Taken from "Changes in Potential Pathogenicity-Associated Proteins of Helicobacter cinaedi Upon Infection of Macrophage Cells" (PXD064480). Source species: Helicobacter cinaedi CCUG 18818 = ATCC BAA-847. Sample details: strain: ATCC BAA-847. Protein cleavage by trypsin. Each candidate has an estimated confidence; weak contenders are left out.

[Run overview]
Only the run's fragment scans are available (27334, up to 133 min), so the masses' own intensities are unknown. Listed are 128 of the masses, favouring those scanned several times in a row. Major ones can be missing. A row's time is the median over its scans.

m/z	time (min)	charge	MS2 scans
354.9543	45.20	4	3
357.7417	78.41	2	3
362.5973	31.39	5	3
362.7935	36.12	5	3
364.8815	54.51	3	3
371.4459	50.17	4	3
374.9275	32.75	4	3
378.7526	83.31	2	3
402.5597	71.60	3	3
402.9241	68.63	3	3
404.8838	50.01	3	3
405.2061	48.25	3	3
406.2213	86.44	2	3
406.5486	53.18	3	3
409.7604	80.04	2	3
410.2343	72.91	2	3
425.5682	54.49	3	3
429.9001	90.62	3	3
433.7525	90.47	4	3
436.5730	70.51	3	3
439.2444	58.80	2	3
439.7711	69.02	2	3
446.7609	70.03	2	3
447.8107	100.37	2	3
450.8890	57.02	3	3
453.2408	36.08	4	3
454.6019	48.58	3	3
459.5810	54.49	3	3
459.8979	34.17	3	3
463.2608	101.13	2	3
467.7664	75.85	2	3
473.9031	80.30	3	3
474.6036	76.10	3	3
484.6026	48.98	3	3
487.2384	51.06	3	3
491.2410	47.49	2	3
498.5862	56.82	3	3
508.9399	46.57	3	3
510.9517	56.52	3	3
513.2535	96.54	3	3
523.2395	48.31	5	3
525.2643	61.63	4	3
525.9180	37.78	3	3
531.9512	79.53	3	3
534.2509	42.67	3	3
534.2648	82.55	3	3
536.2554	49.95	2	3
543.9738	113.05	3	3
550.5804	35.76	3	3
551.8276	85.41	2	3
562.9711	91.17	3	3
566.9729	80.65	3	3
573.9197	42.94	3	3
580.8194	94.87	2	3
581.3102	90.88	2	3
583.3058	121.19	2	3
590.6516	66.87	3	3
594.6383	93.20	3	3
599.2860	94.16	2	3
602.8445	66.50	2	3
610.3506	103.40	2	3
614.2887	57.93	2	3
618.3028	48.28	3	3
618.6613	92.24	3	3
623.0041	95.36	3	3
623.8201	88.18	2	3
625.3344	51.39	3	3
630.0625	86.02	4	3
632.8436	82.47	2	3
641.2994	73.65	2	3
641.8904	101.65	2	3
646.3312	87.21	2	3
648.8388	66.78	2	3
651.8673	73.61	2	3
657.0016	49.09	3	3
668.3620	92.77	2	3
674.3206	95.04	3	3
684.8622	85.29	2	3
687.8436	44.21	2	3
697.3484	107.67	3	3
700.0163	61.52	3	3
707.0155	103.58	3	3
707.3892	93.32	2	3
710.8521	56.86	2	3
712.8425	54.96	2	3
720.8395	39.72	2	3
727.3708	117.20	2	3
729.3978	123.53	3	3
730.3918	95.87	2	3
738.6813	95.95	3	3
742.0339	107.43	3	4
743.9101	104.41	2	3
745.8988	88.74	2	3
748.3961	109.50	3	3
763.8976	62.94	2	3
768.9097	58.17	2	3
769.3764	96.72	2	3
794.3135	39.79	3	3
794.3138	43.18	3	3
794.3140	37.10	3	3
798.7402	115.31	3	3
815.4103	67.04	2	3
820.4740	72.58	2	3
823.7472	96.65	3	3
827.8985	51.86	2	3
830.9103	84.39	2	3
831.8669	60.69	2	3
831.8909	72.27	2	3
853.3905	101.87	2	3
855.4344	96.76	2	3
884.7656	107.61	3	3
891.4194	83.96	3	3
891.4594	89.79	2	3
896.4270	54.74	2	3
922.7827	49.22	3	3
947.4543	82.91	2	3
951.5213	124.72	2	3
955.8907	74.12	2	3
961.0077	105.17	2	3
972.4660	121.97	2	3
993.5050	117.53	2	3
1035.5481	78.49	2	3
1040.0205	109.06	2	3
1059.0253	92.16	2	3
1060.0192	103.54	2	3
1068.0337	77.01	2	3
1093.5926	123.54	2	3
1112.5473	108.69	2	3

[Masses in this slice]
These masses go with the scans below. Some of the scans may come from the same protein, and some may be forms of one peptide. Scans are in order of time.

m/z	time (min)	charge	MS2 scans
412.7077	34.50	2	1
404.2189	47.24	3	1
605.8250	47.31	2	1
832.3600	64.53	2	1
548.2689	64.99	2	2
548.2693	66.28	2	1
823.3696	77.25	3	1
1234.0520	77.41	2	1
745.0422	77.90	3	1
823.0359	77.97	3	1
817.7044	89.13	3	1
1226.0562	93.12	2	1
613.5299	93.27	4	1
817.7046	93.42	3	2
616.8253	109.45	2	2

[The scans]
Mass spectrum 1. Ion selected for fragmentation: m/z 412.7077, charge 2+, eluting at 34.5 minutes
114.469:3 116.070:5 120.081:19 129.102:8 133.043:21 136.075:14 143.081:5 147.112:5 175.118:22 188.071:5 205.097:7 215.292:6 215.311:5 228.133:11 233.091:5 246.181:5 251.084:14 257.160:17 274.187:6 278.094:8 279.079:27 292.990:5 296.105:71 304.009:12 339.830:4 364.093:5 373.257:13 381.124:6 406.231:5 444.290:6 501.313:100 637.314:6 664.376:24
Best hit: C(+57.02)YGAVVR (99%)
Protein: Fumarate reductase flavoprotein subunit (frdA, A0AAI8MPC7)
Assignments: 133.04 -> a_1, 136.08 -> immonium Y, 175.12 -> y_1, 228.13 -> int GAV, 257.16 -> y_2-NH3, 274.19 -> y_2, 296.11 -> a_2, 373.26 -> y_3, 381.12 -> b_3, 444.29 -> y_4, 501.31 -> y_5, 664.38 -> y_6

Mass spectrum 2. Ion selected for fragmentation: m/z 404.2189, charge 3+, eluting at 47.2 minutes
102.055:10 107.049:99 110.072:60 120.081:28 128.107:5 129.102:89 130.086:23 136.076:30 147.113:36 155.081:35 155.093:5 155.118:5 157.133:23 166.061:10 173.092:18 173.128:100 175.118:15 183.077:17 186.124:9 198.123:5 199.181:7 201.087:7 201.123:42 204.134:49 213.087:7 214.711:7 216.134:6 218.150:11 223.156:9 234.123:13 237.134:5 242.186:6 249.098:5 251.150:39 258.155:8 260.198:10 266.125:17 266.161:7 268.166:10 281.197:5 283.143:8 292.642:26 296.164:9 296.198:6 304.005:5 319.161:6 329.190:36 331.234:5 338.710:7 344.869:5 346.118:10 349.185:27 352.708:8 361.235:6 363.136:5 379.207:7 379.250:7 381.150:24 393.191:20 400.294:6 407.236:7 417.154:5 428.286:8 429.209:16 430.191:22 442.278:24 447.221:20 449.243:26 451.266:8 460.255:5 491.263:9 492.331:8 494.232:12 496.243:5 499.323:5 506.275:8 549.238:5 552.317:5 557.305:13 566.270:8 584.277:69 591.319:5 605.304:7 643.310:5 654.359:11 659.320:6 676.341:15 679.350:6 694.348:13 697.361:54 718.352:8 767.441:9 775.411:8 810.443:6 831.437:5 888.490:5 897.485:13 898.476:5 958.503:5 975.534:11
Best hit: EAISIIHQDGK (99%)
Protein: Fumarate reductase flavoprotein subunit (frdA, A0AAI8MPC7)
Assignments: 102.06 -> a_1, 110.07 -> immonium H, 129.10 -> y_1-H2O, 130.09 -> y_1-NH3, 147.11 -> y_1, 173.09 -> a_2, 183.08 -> b_2-H2O, 186.12 -> y_2-H2O, 201.09 -> b_2, 204.13 -> y_2, 292.64 -> y_5(2+), 319.16 -> y_3, 349.19 -> y_6(2+), 379.21 -> int IHQ, 381.15 -> int HQD, 429.21 -> y_4-H2O, 430.19 -> y_4-NH3, 447.22 -> y_4, 449.24 -> y_8(2+), 451.27 -> int SIIH, 494.23 -> int IHQD, 566.27 -> y_5-H2O, 584.28 -> y_5, 679.35 -> y_6-H2O, 697.36 -> y_6, 810.44 -> y_7, 897.49 -> y_8
Another precursor seems to contribute: LHKLPDIAM(+15.99)R (3+), giving 175.12 -> y_1, 251.15 -> b_2, 393.19 -> y_3, 492.33 -> b_4, 506.28 -> y_4, 718.35 -> y_6, 831.44 -> y_7

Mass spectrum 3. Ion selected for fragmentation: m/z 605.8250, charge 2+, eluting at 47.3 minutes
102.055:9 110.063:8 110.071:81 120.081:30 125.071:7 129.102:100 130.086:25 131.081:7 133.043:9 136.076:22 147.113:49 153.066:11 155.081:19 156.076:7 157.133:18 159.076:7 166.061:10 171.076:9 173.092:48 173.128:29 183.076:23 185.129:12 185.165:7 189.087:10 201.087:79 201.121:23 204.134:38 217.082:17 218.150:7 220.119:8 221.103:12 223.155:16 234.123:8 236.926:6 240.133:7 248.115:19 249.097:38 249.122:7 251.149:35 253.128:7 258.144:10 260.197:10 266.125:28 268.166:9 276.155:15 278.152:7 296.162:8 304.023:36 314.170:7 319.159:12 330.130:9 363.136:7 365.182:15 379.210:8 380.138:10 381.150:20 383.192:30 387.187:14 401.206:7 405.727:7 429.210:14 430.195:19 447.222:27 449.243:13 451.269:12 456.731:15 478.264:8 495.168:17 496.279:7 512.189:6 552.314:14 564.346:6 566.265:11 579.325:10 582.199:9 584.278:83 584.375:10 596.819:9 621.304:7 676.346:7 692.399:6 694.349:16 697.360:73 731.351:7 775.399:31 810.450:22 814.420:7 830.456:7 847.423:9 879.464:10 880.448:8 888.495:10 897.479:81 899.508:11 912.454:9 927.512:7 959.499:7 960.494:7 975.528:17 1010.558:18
The same neutral mass as scan 2, at another charge and at about the same time. The peaks in common include scan 2's y_2, y_3, y_4, y_5, y_6, y_7, y_8 and y_8(2+).
Best hit: EAISIIHQDGK (99%)
Protein: Fumarate reductase flavoprotein subunit (frdA, A0AAI8MPC7)
Assignments: 102.06 -> a_1, 110.07 -> immonium H, 129.10 -> y_1-H2O, 130.09 -> y_1-NH3, 147.11 -> y_1, 157.13 -> int AI-CO, 173.09 -> a_2, 173.13 -> int IS-CO, 183.08 -> b_2-H2O, 185.13 -> int AI, 201.09 -> b_2, 201.12 -> int IS, 204.13 -> y_2, 223.16 -> int IH-CO, 251.15 -> int IH, 266.13 -> int HQ, 296.16 -> b_3-H2O, 314.17 -> b_3, 319.16 -> y_3, 379.21 -> int IHQ, 381.15 -> int HQD, 383.19 -> b_4-H2O, 401.21 -> b_4, 405.73 -> y_7(2+), 429.21 -> y_4-H2O, 430.20 -> y_4-NH3, 447.22 -> y_4, 449.24 -> y_8(2+), 451.27 -> int SIIH, 496.28 -> b_5-H2O, 566.27 -> y_5-H2O, 584.28 -> y_5, 596.82 -> p-H2O(2+), 697.36 -> y_6, 810.45 -> y_7, 879.46 -> y_8-H2O, 880.45 -> y_8-NH3, 897.48 -> y_8, 1010.56 -> y_9

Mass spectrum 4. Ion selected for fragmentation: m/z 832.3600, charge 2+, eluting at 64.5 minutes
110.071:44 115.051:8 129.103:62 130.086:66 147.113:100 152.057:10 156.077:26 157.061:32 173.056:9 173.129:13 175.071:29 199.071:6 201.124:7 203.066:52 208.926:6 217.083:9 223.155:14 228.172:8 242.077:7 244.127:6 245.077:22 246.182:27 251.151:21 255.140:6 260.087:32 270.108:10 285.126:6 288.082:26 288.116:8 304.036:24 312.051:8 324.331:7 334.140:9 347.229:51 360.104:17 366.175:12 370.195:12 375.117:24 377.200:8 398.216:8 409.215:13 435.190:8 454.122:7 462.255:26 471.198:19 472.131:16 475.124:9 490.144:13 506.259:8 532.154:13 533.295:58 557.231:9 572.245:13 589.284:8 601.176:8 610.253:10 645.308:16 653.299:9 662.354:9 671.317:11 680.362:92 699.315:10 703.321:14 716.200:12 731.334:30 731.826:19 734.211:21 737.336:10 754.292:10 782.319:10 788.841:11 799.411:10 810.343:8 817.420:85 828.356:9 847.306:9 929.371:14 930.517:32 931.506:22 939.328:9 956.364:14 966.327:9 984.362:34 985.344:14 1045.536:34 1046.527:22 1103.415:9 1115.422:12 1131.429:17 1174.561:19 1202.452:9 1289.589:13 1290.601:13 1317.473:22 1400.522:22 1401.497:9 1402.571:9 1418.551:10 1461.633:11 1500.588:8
Best hit: SDGDN(+0.98)EDLHFADTVK (99%)
Protein: Fumarate reductase flavoprotein subunit (frdA, A0AAI8MPC7)
Assignments: 110.07 -> immonium H, 129.10 -> y_1-H2O, 130.09 -> y_1-NH3, 147.11 -> y_1, 173.06 -> int DG, 173.13 -> int TV-CO, 175.07 -> a_2, 199.07 -> int DT-H2O, 201.12 -> int TV, 203.07 -> b_2, 217.08 -> int DT, 223.16 -> int LH-CO, 228.17 -> y_2-H2O, 242.08 -> b_3-H2O, 245.08 -> int N(+0.98)E, 246.18 -> y_2, 251.15 -> int LH, 260.09 -> b_3, 288.08 -> int DGD, 334.14 -> int FAD, 347.23 -> y_3, 360.10 -> int DN(+0.98)E, 366.18 -> int DLH, 375.12 -> b_4, 398.22 -> int LHF, 409.22 -> y_7(2+), 435.19 -> int FADT, 462.26 -> y_4, 471.20 -> int HFAD, 472.13 -> b_5-H2O, 490.14 -> b_5, 533.30 -> y_5, 601.18 -> b_6-H2O, 645.31 -> y_11(2+), 662.35 -> y_6-H2O, 680.36 -> y_6, 716.20 -> b_7-H2O, 731.33 -> y_13(2+), 734.21 -> b_7, 788.84 -> y_14(2+), 799.41 -> y_7-H2O, 817.42 -> y_7, 847.31 -> b_8, 930.52 -> y_8, 956.36 -> a_9, 966.33 -> b_9-H2O, 984.36 -> b_9, 1045.54 -> y_9, 1131.43 -> b_10, 1174.56 -> y_10, 1202.45 -> b_11, 1289.59 -> y_11, 1290.60 -> y_11+i, 1317.47 -> b_12, 1400.52 -> b_13-H2O, 1401.50 -> b_13-NH3, 1418.55 -> b_13, 1461.63 -> y_13, 1500.59 -> b_14-NH3

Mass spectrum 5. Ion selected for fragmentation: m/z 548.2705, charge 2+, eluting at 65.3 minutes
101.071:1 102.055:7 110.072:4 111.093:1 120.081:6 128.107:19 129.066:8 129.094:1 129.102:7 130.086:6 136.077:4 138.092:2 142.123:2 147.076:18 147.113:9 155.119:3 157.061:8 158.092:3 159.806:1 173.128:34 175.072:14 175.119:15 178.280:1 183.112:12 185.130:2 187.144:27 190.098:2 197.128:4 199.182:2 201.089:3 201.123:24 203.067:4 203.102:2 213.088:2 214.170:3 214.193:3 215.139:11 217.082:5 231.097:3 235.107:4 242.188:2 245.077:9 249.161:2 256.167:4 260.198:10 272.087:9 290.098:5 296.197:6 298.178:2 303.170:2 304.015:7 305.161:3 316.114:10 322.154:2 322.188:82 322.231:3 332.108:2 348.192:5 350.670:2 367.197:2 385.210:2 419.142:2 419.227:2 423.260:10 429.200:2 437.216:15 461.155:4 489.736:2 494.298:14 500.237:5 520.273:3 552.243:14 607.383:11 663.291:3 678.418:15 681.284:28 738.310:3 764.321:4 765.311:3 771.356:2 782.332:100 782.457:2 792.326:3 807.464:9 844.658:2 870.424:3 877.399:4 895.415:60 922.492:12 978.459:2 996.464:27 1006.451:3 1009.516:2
Best hit: VTITEDDFR (99%)
Protein: Fumarate reductase flavoprotein subunit (frdA, A0AAI8MPC7)
Assignments: 102.06 -> immonium E, 120.08 -> immonium F, 158.09 -> y_1-NH3, 173.13 -> a_2, 175.12 -> y_1, 183.11 -> b_2-H2O, 187.14 -> int TI-CO, 197.13 -> int TI-H2O, 201.12 -> b_2, 203.10 -> int TE-CO, 213.09 -> int TE-H2O, 215.14 -> int TI, 217.08 -> int ED-CO, 231.10 -> int TE, 245.08 -> int ED, 296.20 -> b_3-H2O, 305.16 -> y_2-NH3, 322.19 -> y_2, 437.22 -> y_3, 461.16 -> int TEDD, 552.24 -> y_4, 681.28 -> y_5, 764.32 -> y_6-H2O, 765.31 -> y_6-NH3, 782.33 -> y_6, 877.40 -> y_7-H2O, 895.42 -> y_7, 978.46 -> y_8-H2O, 996.46 -> y_8

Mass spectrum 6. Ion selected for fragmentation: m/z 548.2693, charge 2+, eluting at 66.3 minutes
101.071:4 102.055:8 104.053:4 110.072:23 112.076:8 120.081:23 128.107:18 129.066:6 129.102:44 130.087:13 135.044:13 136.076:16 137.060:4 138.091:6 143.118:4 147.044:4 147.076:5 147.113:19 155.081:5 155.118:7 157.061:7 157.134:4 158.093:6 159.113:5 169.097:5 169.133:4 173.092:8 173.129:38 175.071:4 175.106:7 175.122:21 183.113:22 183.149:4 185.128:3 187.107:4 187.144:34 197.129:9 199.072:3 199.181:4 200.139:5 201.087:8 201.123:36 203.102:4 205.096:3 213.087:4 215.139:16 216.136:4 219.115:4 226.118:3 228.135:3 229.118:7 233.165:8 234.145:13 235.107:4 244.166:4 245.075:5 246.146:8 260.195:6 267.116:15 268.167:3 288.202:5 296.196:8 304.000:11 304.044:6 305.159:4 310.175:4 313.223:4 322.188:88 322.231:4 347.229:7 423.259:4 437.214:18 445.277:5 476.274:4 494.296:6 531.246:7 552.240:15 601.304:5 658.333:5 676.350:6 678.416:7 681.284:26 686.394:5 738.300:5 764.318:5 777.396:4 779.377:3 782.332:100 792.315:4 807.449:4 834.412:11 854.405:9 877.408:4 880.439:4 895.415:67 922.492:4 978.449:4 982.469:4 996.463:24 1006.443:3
The same precursor as scan 5. Shared peaks include that scan's y_1, y_2, y_3, y_4, y_5, y_6, y_7 and y_8.
Best hit: VTITEDDFR (99%)
Protein: Fumarate reductase flavoprotein subunit (frdA, A0AAI8MPC7)
Assignments: 102.06 -> immonium E, 120.08 -> immonium F, 158.09 -> y_1-NH3, 173.13 -> a_2, 175.12 -> y_1, 183.11 -> b_2-H2O, 187.14 -> int TI-CO, 197.13 -> int TI-H2O, 201.12 -> b_2, 215.14 -> int TI, 245.08 -> int ED, 296.20 -> b_3-H2O, 305.16 -> y_2-NH3, 322.19 -> y_2, 437.21 -> y_3, 552.24 -> y_4, 681.28 -> y_5, 764.32 -> y_6-H2O, 782.33 -> y_6, 877.41 -> y_7-H2O, 895.42 -> y_7, 978.45 -> y_8-H2O, 996.46 -> y_8

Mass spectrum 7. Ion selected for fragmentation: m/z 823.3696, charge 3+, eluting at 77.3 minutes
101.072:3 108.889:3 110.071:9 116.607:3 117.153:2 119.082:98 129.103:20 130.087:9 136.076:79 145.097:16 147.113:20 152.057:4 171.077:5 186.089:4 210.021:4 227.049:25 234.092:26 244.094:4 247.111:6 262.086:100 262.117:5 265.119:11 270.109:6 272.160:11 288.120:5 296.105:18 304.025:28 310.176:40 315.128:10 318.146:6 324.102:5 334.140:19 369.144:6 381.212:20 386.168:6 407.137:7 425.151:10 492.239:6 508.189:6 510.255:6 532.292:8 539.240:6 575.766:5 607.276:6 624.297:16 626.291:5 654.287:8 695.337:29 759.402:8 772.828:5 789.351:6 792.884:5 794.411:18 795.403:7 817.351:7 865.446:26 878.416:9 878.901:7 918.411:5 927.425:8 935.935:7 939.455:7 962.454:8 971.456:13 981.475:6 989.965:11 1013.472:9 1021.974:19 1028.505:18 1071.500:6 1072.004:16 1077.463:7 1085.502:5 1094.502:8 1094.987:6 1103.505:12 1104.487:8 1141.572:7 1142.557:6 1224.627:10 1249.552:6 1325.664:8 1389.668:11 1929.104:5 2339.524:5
Best hit: TC(+57.02)YTADATGHTM(+15.99)LYAVANEAYK picked at isotope +1 (99%)
Protein: Fumarate reductase flavoprotein subunit (frdA, A0AAI8MPC7)
Assignments: 110.07 -> immonium H, 129.10 -> y_1-H2O, 130.09 -> y_1-NH3, 136.08 -> immonium Y, 147.11 -> y_1, 186.09 -> int AN, 234.09 -> a_2, 244.09 -> int NE, 262.09 -> b_2, 265.12 -> int YT, 270.11 -> int TAD-H2O, 288.12 -> int TAD, 296.11 -> int C(+57.02)Y-CO, 310.18 -> y_2, 315.13 -> int ANE, 324.10 -> int C(+57.02)Y, 381.21 -> y_3, 386.17 -> int ANEA, 407.14 -> b_3-H2O, 425.15 -> b_3, 492.24 -> y_4-H2O, 508.19 -> b_4-H2O, 510.26 -> y_4, 607.28 -> y_5-NH3, 624.30 -> y_5, 695.34 -> y_6, 789.35 -> y_21(3+), 794.41 -> y_7, 817.35 -> p-NH3(3+), 865.45 -> y_8, 878.42 -> y_16(2+), 927.43 -> y_17-NH3(2+), 935.94 -> y_17(2+), 939.46 -> y_18-CH4SO(2+), 962.45 -> y_18-H2O(2+), 971.46 -> y_18(2+), 1013.47 -> y_19-NH3(2+), 1021.97 -> y_19(2+), 1028.51 -> y_9, 1094.50 -> y_20-H2O(2+), 1094.99 -> y_20-NH3(2+), 1103.51 -> y_20(2+), 1141.57 -> y_10, 1224.63 -> y_11-CH4SO, 1325.66 -> y_12-CH4SO, 1389.67 -> y_12

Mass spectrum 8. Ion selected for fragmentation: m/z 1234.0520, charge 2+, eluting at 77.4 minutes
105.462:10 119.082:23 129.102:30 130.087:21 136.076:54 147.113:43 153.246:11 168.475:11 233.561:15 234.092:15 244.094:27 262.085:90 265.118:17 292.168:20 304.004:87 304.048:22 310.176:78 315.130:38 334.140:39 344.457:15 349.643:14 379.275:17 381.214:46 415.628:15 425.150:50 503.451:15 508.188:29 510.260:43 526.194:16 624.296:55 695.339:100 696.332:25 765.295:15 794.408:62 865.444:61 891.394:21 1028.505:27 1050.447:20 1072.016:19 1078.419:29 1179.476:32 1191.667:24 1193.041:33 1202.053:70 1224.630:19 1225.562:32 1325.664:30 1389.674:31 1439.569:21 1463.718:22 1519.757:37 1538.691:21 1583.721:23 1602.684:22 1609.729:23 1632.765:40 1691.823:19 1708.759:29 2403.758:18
Best hit: TC(+57.02)YTADATGHTM(+15.99)LYAVANEAYK (99%)
Protein: Fumarate reductase flavoprotein subunit (frdA, A0AAI8MPC7)
Assignments: 129.10 -> y_1-H2O, 130.09 -> y_1-NH3, 136.08 -> immonium Y, 147.11 -> y_1, 234.09 -> a_2, 244.09 -> int NE, 262.09 -> b_2, 265.12 -> int YT, 292.17 -> y_2-H2O, 310.18 -> y_2, 315.13 -> int ANE, 381.21 -> y_3, 425.15 -> b_3, 508.19 -> b_4-H2O, 510.26 -> y_4, 526.19 -> b_4, 624.30 -> y_5, 695.34 -> y_6, 765.30 -> b_7-H2O, 794.41 -> y_7, 865.44 -> y_8, 1028.51 -> y_9, 1078.42 -> b_10, 1179.48 -> b_11, 1202.05 -> p-CH4SO(2+), 1224.63 -> y_11-CH4SO, 1389.67 -> y_12, 1519.76 -> y_14-CH4SO, 1708.76 -> b_16-CH4SO

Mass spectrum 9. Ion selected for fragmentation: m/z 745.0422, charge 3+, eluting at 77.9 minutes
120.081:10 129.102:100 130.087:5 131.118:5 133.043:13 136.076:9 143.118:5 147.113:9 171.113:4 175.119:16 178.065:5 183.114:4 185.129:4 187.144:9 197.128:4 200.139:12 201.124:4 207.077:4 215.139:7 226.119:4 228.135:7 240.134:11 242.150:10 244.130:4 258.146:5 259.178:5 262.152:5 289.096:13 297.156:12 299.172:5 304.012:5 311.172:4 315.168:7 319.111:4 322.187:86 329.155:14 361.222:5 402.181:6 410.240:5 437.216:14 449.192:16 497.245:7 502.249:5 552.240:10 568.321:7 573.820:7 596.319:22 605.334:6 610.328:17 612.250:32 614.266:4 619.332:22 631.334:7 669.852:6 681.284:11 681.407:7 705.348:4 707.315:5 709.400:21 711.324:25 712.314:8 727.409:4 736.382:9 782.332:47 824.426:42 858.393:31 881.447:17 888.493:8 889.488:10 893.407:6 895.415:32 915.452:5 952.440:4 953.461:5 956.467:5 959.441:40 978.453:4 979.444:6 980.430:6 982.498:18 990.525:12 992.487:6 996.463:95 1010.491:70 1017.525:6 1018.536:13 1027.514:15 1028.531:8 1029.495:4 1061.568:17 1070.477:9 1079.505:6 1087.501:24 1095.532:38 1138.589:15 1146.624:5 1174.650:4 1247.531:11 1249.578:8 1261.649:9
Against scan 5, this peptide measures about 1137.58 Da heavier. The peaks in common include that scan's y_1, y_2, y_3, y_4, y_5, y_6, y_7 and y_8.
Best hit: GDRPAVIN(+0.98)GEKVTITEDDFR (99%)
Protein: Fumarate reductase flavoprotein subunit (frdA, A0AAI8MPC7)
Assignments: 120.08 -> immonium F, 143.12 -> int AV-CO, 171.11 -> int AV, 175.12 -> y_1, 183.11 -> int VT-H2O, 187.14 -> int TI-CO, 197.13 -> int TI-H2O, 201.12 -> int VT, 215.14 -> int TI, 240.13 -> int EK-H2O, 258.15 -> int EK, 297.16 -> int GEK-H2O, 315.17 -> int GEK, 322.19 -> y_2, 329.16 -> b_3, 437.22 -> y_3, 497.25 -> b_5, 552.24 -> y_4, 568.32 -> a_6, 596.32 -> b_6, 610.33 -> b_12-H2O(2+), 619.33 -> b_12(2+), 669.85 -> b_13(2+), 681.28 -> y_5, 681.41 -> a_7, 705.35 -> y_12(2+), 709.40 -> b_7, 782.33 -> y_6, 824.43 -> b_8, 881.45 -> b_9, 895.42 -> y_7, 956.47 -> b_18(2+), 978.45 -> y_8-H2O, 979.44 -> y_8-NH3, 982.50 -> a_10, 992.49 -> b_10-H2O, 996.46 -> y_8, 1010.49 -> b_10, 1095.53 -> y_9, 1138.59 -> b_11

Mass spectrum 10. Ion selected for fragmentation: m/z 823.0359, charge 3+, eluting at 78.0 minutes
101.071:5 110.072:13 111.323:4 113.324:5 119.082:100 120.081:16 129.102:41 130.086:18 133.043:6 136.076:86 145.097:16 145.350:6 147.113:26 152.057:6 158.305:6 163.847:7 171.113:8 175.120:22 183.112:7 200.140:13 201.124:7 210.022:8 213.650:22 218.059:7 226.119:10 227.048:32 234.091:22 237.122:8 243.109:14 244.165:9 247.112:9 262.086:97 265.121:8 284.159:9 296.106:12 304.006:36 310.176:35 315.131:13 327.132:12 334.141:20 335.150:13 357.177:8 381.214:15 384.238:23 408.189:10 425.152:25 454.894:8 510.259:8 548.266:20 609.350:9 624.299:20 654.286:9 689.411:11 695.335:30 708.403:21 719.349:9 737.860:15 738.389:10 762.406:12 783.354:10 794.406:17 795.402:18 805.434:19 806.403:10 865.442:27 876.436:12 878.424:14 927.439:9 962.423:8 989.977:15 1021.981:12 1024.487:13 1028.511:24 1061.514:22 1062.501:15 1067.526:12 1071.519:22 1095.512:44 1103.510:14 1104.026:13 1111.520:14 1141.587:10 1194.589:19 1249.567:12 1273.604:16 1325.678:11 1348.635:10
Same neutral mass as scan 8, at another charge. Recurring here: that scan's y_2, y_3, y_4, y_5, y_6, y_7, y_8 and y_9.
Best hit: TC(+57.02)YTADATGHTM(+15.99)LYAVANEAYK (99%)
Protein: Fumarate reductase flavoprotein subunit (frdA, A0AAI8MPC7)
Assignments: 110.07 -> immonium H, 129.10 -> y_1-H2O, 130.09 -> y_1-NH3, 133.04 -> immonium C(cam), 136.08 -> immonium Y, 147.11 -> y_1, 234.09 -> a_2, 262.09 -> b_2, 310.18 -> y_2, 315.13 -> int ANE, 381.21 -> y_3, 425.15 -> b_3, 510.26 -> y_4, 624.30 -> y_5, 695.34 -> y_6, 794.41 -> y_7, 865.44 -> y_8, 878.42 -> y_16(2+), 989.98 -> y_19-CH4SO(2+), 1021.98 -> y_19(2+), 1028.51 -> y_9, 1103.51 -> y_20(2+), 1141.59 -> y_10, 1325.68 -> y_12-CH4SO

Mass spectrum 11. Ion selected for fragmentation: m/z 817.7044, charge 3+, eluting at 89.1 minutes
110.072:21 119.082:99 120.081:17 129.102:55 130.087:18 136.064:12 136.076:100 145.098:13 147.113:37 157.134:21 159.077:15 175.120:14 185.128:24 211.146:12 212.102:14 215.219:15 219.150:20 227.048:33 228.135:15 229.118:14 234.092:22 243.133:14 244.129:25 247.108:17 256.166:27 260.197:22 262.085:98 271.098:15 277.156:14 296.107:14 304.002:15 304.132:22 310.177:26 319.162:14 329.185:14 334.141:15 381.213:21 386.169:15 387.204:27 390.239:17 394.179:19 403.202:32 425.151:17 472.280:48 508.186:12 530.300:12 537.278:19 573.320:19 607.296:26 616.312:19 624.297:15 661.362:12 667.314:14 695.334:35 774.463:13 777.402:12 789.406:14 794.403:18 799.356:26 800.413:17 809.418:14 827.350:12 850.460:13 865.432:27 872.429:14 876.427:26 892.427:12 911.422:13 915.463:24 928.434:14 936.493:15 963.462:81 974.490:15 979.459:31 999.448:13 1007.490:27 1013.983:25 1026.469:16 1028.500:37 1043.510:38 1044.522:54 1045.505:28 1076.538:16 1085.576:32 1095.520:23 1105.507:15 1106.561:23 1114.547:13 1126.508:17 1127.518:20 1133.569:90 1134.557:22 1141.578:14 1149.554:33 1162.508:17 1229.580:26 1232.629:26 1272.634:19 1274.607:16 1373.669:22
Against scan 10, the neutral mass is about 15.99 Da lighter. Recurring here: scan 10's y_2, y_3, y_5, y_6, y_7, y_8, y_9 and y_10. Moved by the same mass, divided by the ion's charge: scan 10's y_19(2+) to 1013.98, y_20(2+) to 1095.52.
Best hit: TC(+57.02)YTADATGHTMLYAVANEAYK (99%)
Protein: Fumarate reductase flavoprotein subunit (frdA, A0AAI8MPC7)
Assignments: 110.07 -> immonium H, 129.10 -> y_1-H2O, 130.09 -> y_1-NH3, 136.08 -> immonium Y, 147.11 -> y_1, 234.09 -> a_2, 262.09 -> b_2, 310.18 -> y_2, 381.21 -> y_3, 386.17 -> int ANEA, 425.15 -> b_3, 508.19 -> b_4-H2O, 624.30 -> y_5, 695.33 -> y_6, 794.40 -> y_7, 865.43 -> y_8, 963.46 -> y_18(2+), 1013.98 -> y_19(2+), 1028.50 -> y_9, 1095.52 -> y_20(2+), 1141.58 -> y_10, 1272.63 -> y_11, 1373.67 -> y_12

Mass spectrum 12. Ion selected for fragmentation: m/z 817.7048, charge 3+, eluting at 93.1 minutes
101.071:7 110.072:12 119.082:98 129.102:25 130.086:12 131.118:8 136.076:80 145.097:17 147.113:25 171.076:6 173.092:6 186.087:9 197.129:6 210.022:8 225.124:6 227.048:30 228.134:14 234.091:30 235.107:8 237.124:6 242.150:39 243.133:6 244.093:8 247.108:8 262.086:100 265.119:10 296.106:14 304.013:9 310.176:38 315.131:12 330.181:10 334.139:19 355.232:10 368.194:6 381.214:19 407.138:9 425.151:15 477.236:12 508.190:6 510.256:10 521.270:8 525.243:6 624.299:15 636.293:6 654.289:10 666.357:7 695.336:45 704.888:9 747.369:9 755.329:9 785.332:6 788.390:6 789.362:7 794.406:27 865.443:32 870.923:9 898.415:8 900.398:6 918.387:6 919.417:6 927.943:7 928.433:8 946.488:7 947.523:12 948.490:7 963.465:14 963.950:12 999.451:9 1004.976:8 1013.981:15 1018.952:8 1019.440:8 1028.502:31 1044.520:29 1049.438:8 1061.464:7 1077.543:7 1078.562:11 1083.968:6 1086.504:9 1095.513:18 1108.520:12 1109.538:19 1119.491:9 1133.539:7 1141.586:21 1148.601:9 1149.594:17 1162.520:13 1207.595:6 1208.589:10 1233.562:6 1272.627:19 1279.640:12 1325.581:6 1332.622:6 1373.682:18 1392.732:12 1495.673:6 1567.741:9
Same precursor as scan 11, but 4 min later. Recurring here: that scan's y_8, y_9, y_10, y_11, y_12, y_18(2+), y_19(2+) and y_20(2+).
Best hit: TC(+57.02)YTADATGHTMLYAVANEAYK (99%)
Protein: Fumarate reductase flavoprotein subunit (frdA, A0AAI8MPC7)
Assignments: 110.07 -> immonium H, 129.10 -> y_1-H2O, 130.09 -> y_1-NH3, 136.08 -> immonium Y, 145.10 -> int TA-CO, 147.11 -> y_1, 173.09 -> int TA, 186.09 -> int AN, 234.09 -> a_2, 235.11 -> int YA, 237.12 -> int YT-CO, 242.15 -> int AVA, 244.09 -> int NE, 247.11 -> int YT-H2O, 262.09 -> b_2, 265.12 -> int YT, 310.18 -> y_2, 315.13 -> int ANE, 381.21 -> y_3, 407.14 -> b_3-H2O, 425.15 -> b_3, 508.19 -> b_4-H2O, 510.26 -> y_4, 624.30 -> y_5, 695.34 -> y_6, 794.41 -> y_7, 865.44 -> y_8, 927.94 -> y_17(2+), 963.47 -> y_18(2+), 1004.98 -> y_19-H2O(2+), 1013.98 -> y_19(2+), 1028.50 -> y_9, 1086.50 -> y_20-H2O(2+), 1095.51 -> y_20(2+), 1141.59 -> y_10, 1272.63 -> y_11, 1373.68 -> y_12

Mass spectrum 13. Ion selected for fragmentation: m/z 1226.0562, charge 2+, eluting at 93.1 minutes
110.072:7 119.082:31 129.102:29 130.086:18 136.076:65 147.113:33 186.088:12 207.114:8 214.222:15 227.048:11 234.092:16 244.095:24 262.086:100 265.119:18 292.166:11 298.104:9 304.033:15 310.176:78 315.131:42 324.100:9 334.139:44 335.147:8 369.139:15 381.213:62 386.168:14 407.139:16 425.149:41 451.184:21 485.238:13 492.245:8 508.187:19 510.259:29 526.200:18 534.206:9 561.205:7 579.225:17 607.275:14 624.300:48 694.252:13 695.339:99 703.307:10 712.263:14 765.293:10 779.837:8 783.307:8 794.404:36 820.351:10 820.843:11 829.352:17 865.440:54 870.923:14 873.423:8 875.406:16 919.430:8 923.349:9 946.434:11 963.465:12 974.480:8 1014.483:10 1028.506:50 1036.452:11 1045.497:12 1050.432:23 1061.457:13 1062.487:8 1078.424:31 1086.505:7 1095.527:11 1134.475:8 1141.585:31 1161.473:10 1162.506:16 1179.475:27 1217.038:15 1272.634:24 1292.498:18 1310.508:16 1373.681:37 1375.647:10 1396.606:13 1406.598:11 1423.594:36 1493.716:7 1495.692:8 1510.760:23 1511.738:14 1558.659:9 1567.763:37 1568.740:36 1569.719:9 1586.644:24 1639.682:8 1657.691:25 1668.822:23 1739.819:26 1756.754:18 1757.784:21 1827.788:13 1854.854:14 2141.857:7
Same neutral mass as scan 12, in a different charge state and at about the same time. Recurring here: that scan's y_7, y_8, y_9, y_10, y_11, y_12, y_18(2+) and y_20(2+).
Best hit: TC(+57.02)YTADATGHTMLYAVANEAYK (99%)
Protein: Fumarate reductase flavoprotein subunit (frdA, A0AAI8MPC7)
Assignments: 110.07 -> immonium H, 129.10 -> y_1-H2O, 130.09 -> y_1-NH3, 136.08 -> immonium Y, 147.11 -> y_1, 186.09 -> int AN, 234.09 -> a_2, 244.10 -> int NE, 262.09 -> b_2, 265.12 -> int YT, 292.17 -> y_2-H2O, 310.18 -> y_2, 315.13 -> int ANE, 324.10 -> int C(+57.02)Y, 381.21 -> y_3, 386.17 -> int ANEA, 407.14 -> b_3-H2O, 425.15 -> b_3, 451.18 -> int YTAD, 492.25 -> y_4-H2O, 508.19 -> b_4-H2O, 510.26 -> y_4, 526.20 -> b_4, 579.23 -> b_5-H2O, 607.28 -> y_5-NH3, 624.30 -> y_5, 694.25 -> b_6-H2O, 695.34 -> y_6, 703.31 -> b_13-H2O(2+), 712.26 -> b_6, 765.29 -> b_7-H2O, 783.31 -> b_7, 794.40 -> y_7, 820.35 -> b_15-H2O(2+), 829.35 -> b_15(2+), 865.44 -> y_8, 919.43 -> y_17-NH3(2+), 923.35 -> b_9-H2O, 963.47 -> y_18(2+), 1028.51 -> y_9, 1050.43 -> a_10, 1078.42 -> b_10, 1086.51 -> y_20-H2O(2+), 1095.53 -> y_20(2+), 1141.59 -> y_10, 1161.47 -> b_11-H2O, 1179.48 -> b_11, 1217.04 -> p-H2O(2+), 1272.63 -> y_11, 1292.50 -> b_12-H2O, 1310.51 -> b_12, 1373.68 -> y_12, 1423.59 -> b_13, 1493.72 -> y_13-NH3, 1510.76 -> y_13, 1558.66 -> a_14, 1567.76 -> y_14, 1586.64 -> b_14, 1639.68 -> b_15-H2O, 1657.69 -> b_15, 1668.82 -> y_15, 1739.82 -> y_16, 1756.75 -> b_16, 1827.79 -> b_17, 1854.85 -> y_17

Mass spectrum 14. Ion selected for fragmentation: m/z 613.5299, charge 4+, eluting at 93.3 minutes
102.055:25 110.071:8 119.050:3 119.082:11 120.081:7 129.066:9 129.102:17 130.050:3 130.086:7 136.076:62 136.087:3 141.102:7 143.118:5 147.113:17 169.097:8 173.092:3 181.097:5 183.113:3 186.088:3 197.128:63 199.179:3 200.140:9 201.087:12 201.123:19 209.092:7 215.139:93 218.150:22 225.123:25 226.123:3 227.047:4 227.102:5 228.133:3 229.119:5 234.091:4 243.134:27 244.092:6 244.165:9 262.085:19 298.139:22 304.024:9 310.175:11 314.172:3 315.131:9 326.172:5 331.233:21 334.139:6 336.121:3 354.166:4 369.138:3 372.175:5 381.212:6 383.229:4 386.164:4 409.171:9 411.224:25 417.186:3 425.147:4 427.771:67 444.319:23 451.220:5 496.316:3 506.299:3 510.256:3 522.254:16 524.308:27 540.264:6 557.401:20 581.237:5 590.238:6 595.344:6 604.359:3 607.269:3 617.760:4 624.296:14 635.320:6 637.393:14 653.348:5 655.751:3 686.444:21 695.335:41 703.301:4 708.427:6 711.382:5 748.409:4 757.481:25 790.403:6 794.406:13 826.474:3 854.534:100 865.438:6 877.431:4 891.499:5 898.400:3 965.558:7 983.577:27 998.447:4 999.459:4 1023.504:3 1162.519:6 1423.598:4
Same neutral mass as scan 11, at another charge, but 4 min later. The peaks in common include that scan's b_3, y_1, y_2, y_3, y_5, y_6, y_7 and y_8.
Best hit: TC(+57.02)YTADATGHTMLYAVANEAYK (99%)
Protein: Fumarate reductase flavoprotein subunit (frdA, A0AAI8MPC7)
Assignments: 102.06 -> immonium E, 110.07 -> immonium H, 129.10 -> y_1-H2O, 130.09 -> y_1-NH3, 136.08 -> immonium Y, 147.11 -> y_1, 234.09 -> a_2, 262.09 -> b_2, 310.18 -> y_2, 381.21 -> y_3, 425.15 -> b_3, 510.26 -> y_4, 581.24 -> b_11-H2O(2+), 590.24 -> b_11(2+), 607.27 -> y_5-NH3, 624.30 -> y_5, 655.75 -> b_12(2+), 695.34 -> y_6, 703.30 -> b_13-H2O(2+), 794.41 -> y_7, 865.44 -> y_8, 1423.60 -> b_13

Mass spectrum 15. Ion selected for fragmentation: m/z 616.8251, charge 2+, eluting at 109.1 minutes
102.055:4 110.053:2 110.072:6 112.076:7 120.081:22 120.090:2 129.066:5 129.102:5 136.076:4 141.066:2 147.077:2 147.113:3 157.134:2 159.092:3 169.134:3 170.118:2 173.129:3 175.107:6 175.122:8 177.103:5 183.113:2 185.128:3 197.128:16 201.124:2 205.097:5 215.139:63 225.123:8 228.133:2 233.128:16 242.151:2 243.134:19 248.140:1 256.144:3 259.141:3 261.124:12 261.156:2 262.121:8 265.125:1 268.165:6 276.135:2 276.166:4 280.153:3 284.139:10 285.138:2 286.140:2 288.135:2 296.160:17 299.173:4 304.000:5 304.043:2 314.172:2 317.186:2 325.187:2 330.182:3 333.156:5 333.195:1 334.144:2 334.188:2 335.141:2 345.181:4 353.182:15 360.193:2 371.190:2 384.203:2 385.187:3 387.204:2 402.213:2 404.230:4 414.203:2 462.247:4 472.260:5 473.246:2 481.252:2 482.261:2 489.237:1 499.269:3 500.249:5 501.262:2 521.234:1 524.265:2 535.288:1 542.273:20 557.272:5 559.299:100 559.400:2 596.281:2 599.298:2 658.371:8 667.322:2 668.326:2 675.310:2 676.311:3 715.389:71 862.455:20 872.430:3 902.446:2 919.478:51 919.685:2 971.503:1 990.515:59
Best hit: ELAGFGVPWTR (99%)
Protein: Fumarate reductase flavoprotein subunit (frdA, A0AAI8MPC7)
Assignments: 102.06 -> a_1, 120.08 -> immonium F, 129.07 -> int AG, 157.13 -> int LA-CO, 159.09 -> immonium W, 169.13 -> int VP-CO, 177.10 -> int GF-CO, 185.13 -> int LA, 197.13 -> int VP, 205.10 -> int GF, 215.14 -> a_2, 225.12 -> b_2-H2O, 242.15 -> int LAG, 243.13 -> b_2, 256.14 -> int PW-CO, 259.14 -> y_2-NH3, 262.12 -> int GFG, 276.14 -> int AGF, 276.17 -> y_2, 284.14 -> int PW, 288.14 -> int WT, 296.16 -> b_3-H2O, 314.17 -> b_3, 333.16 -> int AGFG, 353.18 -> b_4-H2O, 371.19 -> b_4, 385.19 -> int PWT, 462.25 -> y_3, 500.25 -> b_5-H2O, 542.27 -> y_4-NH3, 557.27 -> b_6-H2O, 559.30 -> y_4, 658.37 -> y_5, 715.39 -> y_6, 862.46 -> y_7, 902.45 -> y_8-NH3, 919.48 -> y_8, 990.52 -> y_9

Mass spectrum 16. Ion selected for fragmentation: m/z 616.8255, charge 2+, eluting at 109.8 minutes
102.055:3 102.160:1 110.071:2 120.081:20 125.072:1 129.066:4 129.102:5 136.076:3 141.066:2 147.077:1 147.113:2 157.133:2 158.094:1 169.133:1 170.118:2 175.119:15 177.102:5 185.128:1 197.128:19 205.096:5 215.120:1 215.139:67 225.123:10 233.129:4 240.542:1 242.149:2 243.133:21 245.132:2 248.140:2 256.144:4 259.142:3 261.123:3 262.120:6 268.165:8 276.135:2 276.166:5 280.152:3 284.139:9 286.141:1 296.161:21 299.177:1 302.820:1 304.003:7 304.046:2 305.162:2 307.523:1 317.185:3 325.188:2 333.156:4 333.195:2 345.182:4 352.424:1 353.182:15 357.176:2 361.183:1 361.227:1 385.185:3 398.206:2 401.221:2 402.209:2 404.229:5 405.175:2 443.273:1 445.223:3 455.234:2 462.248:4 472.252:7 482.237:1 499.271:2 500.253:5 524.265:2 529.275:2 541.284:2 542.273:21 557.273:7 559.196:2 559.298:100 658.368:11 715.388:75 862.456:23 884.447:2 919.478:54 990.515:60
Same precursor as scan 15. The peaks in common include that scan's y_2, y_3, y_4, y_5, y_6, y_7, y_8 and y_9.
Best hit: ELAGFGVPWTR (99%)
Protein: Fumarate reductase flavoprotein subunit (frdA, A0AAI8MPC7)
Assignments: 102.06 -> a_1, 120.08 -> immonium F, 129.07 -> int AG, 157.13 -> int LA-CO, 158.09 -> y_1-NH3, 169.13 -> int VP-CO, 175.12 -> y_1, 177.10 -> int GF-CO, 185.13 -> int LA, 197.13 -> int VP, 205.10 -> int GF, 215.14 -> a_2, 225.12 -> b_2-H2O, 242.15 -> int LAG, 243.13 -> b_2, 256.14 -> int PW-CO, 259.14 -> y_2-NH3, 262.12 -> int GFG, 276.14 -> int AGF, 276.17 -> y_2, 284.14 -> int PW, 296.16 -> b_3-H2O, 333.16 -> int AGFG, 353.18 -> b_4-H2O, 385.19 -> int PWT, 401.22 -> int FGVP, 445.22 -> y_3-NH3, 462.25 -> y_3, 500.25 -> b_5-H2O, 541.28 -> y_4-H2O, 542.27 -> y_4-NH3, 557.27 -> b_6-H2O, 559.30 -> y_4, 658.37 -> y_5, 715.39 -> y_6, 862.46 -> y_7, 919.48 -> y_8, 990.52 -> y_9

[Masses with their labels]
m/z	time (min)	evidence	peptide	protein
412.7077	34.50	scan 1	C(+57.02)YGAVVR	frdA
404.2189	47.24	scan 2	EAISIIHQDGK	frdA
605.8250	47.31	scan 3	EAISIIHQDGK	frdA
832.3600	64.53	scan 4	SDGDN(+0.98)EDLHFADTVK	frdA
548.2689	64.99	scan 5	VTITEDDFR	frdA
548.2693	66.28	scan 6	VTITEDDFR	frdA
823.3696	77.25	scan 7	TC(+57.02)YTADATGHTM(+15.99)LYAVANEAYK picked at isotope +1	frdA
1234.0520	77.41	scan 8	TC(+57.02)YTADATGHTM(+15.99)LYAVANEAYK	frdA
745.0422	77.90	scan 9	GDRPAVIN(+0.98)GEKVTITEDDFR	frdA
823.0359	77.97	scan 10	TC(+57.02)YTADATGHTM(+15.99)LYAVANEAYK	frdA
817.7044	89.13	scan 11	TC(+57.02)YTADATGHTMLYAVANEAYK	frdA
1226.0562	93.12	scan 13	TC(+57.02)YTADATGHTMLYAVANEAYK	frdA
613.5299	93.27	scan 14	TC(+57.02)YTADATGHTMLYAVANEAYK	frdA
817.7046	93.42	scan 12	TC(+57.02)YTADATGHTMLYAVANEAYK	frdA
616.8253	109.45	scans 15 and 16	ELAGFGVPWTR	frdA

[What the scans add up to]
- Scans 1, 2, 3, 4, 5, 6, 7, 8, 9, 10, 11, 12, 13, 14, 15 and 16: 7 peptides of Fumarate reductase flavoprotein subunit (frdA, A0AAI8MPC7). These scans cover residues 61-75, 99-109, 113-132, 149-170 and 180-197 of its 658 residues.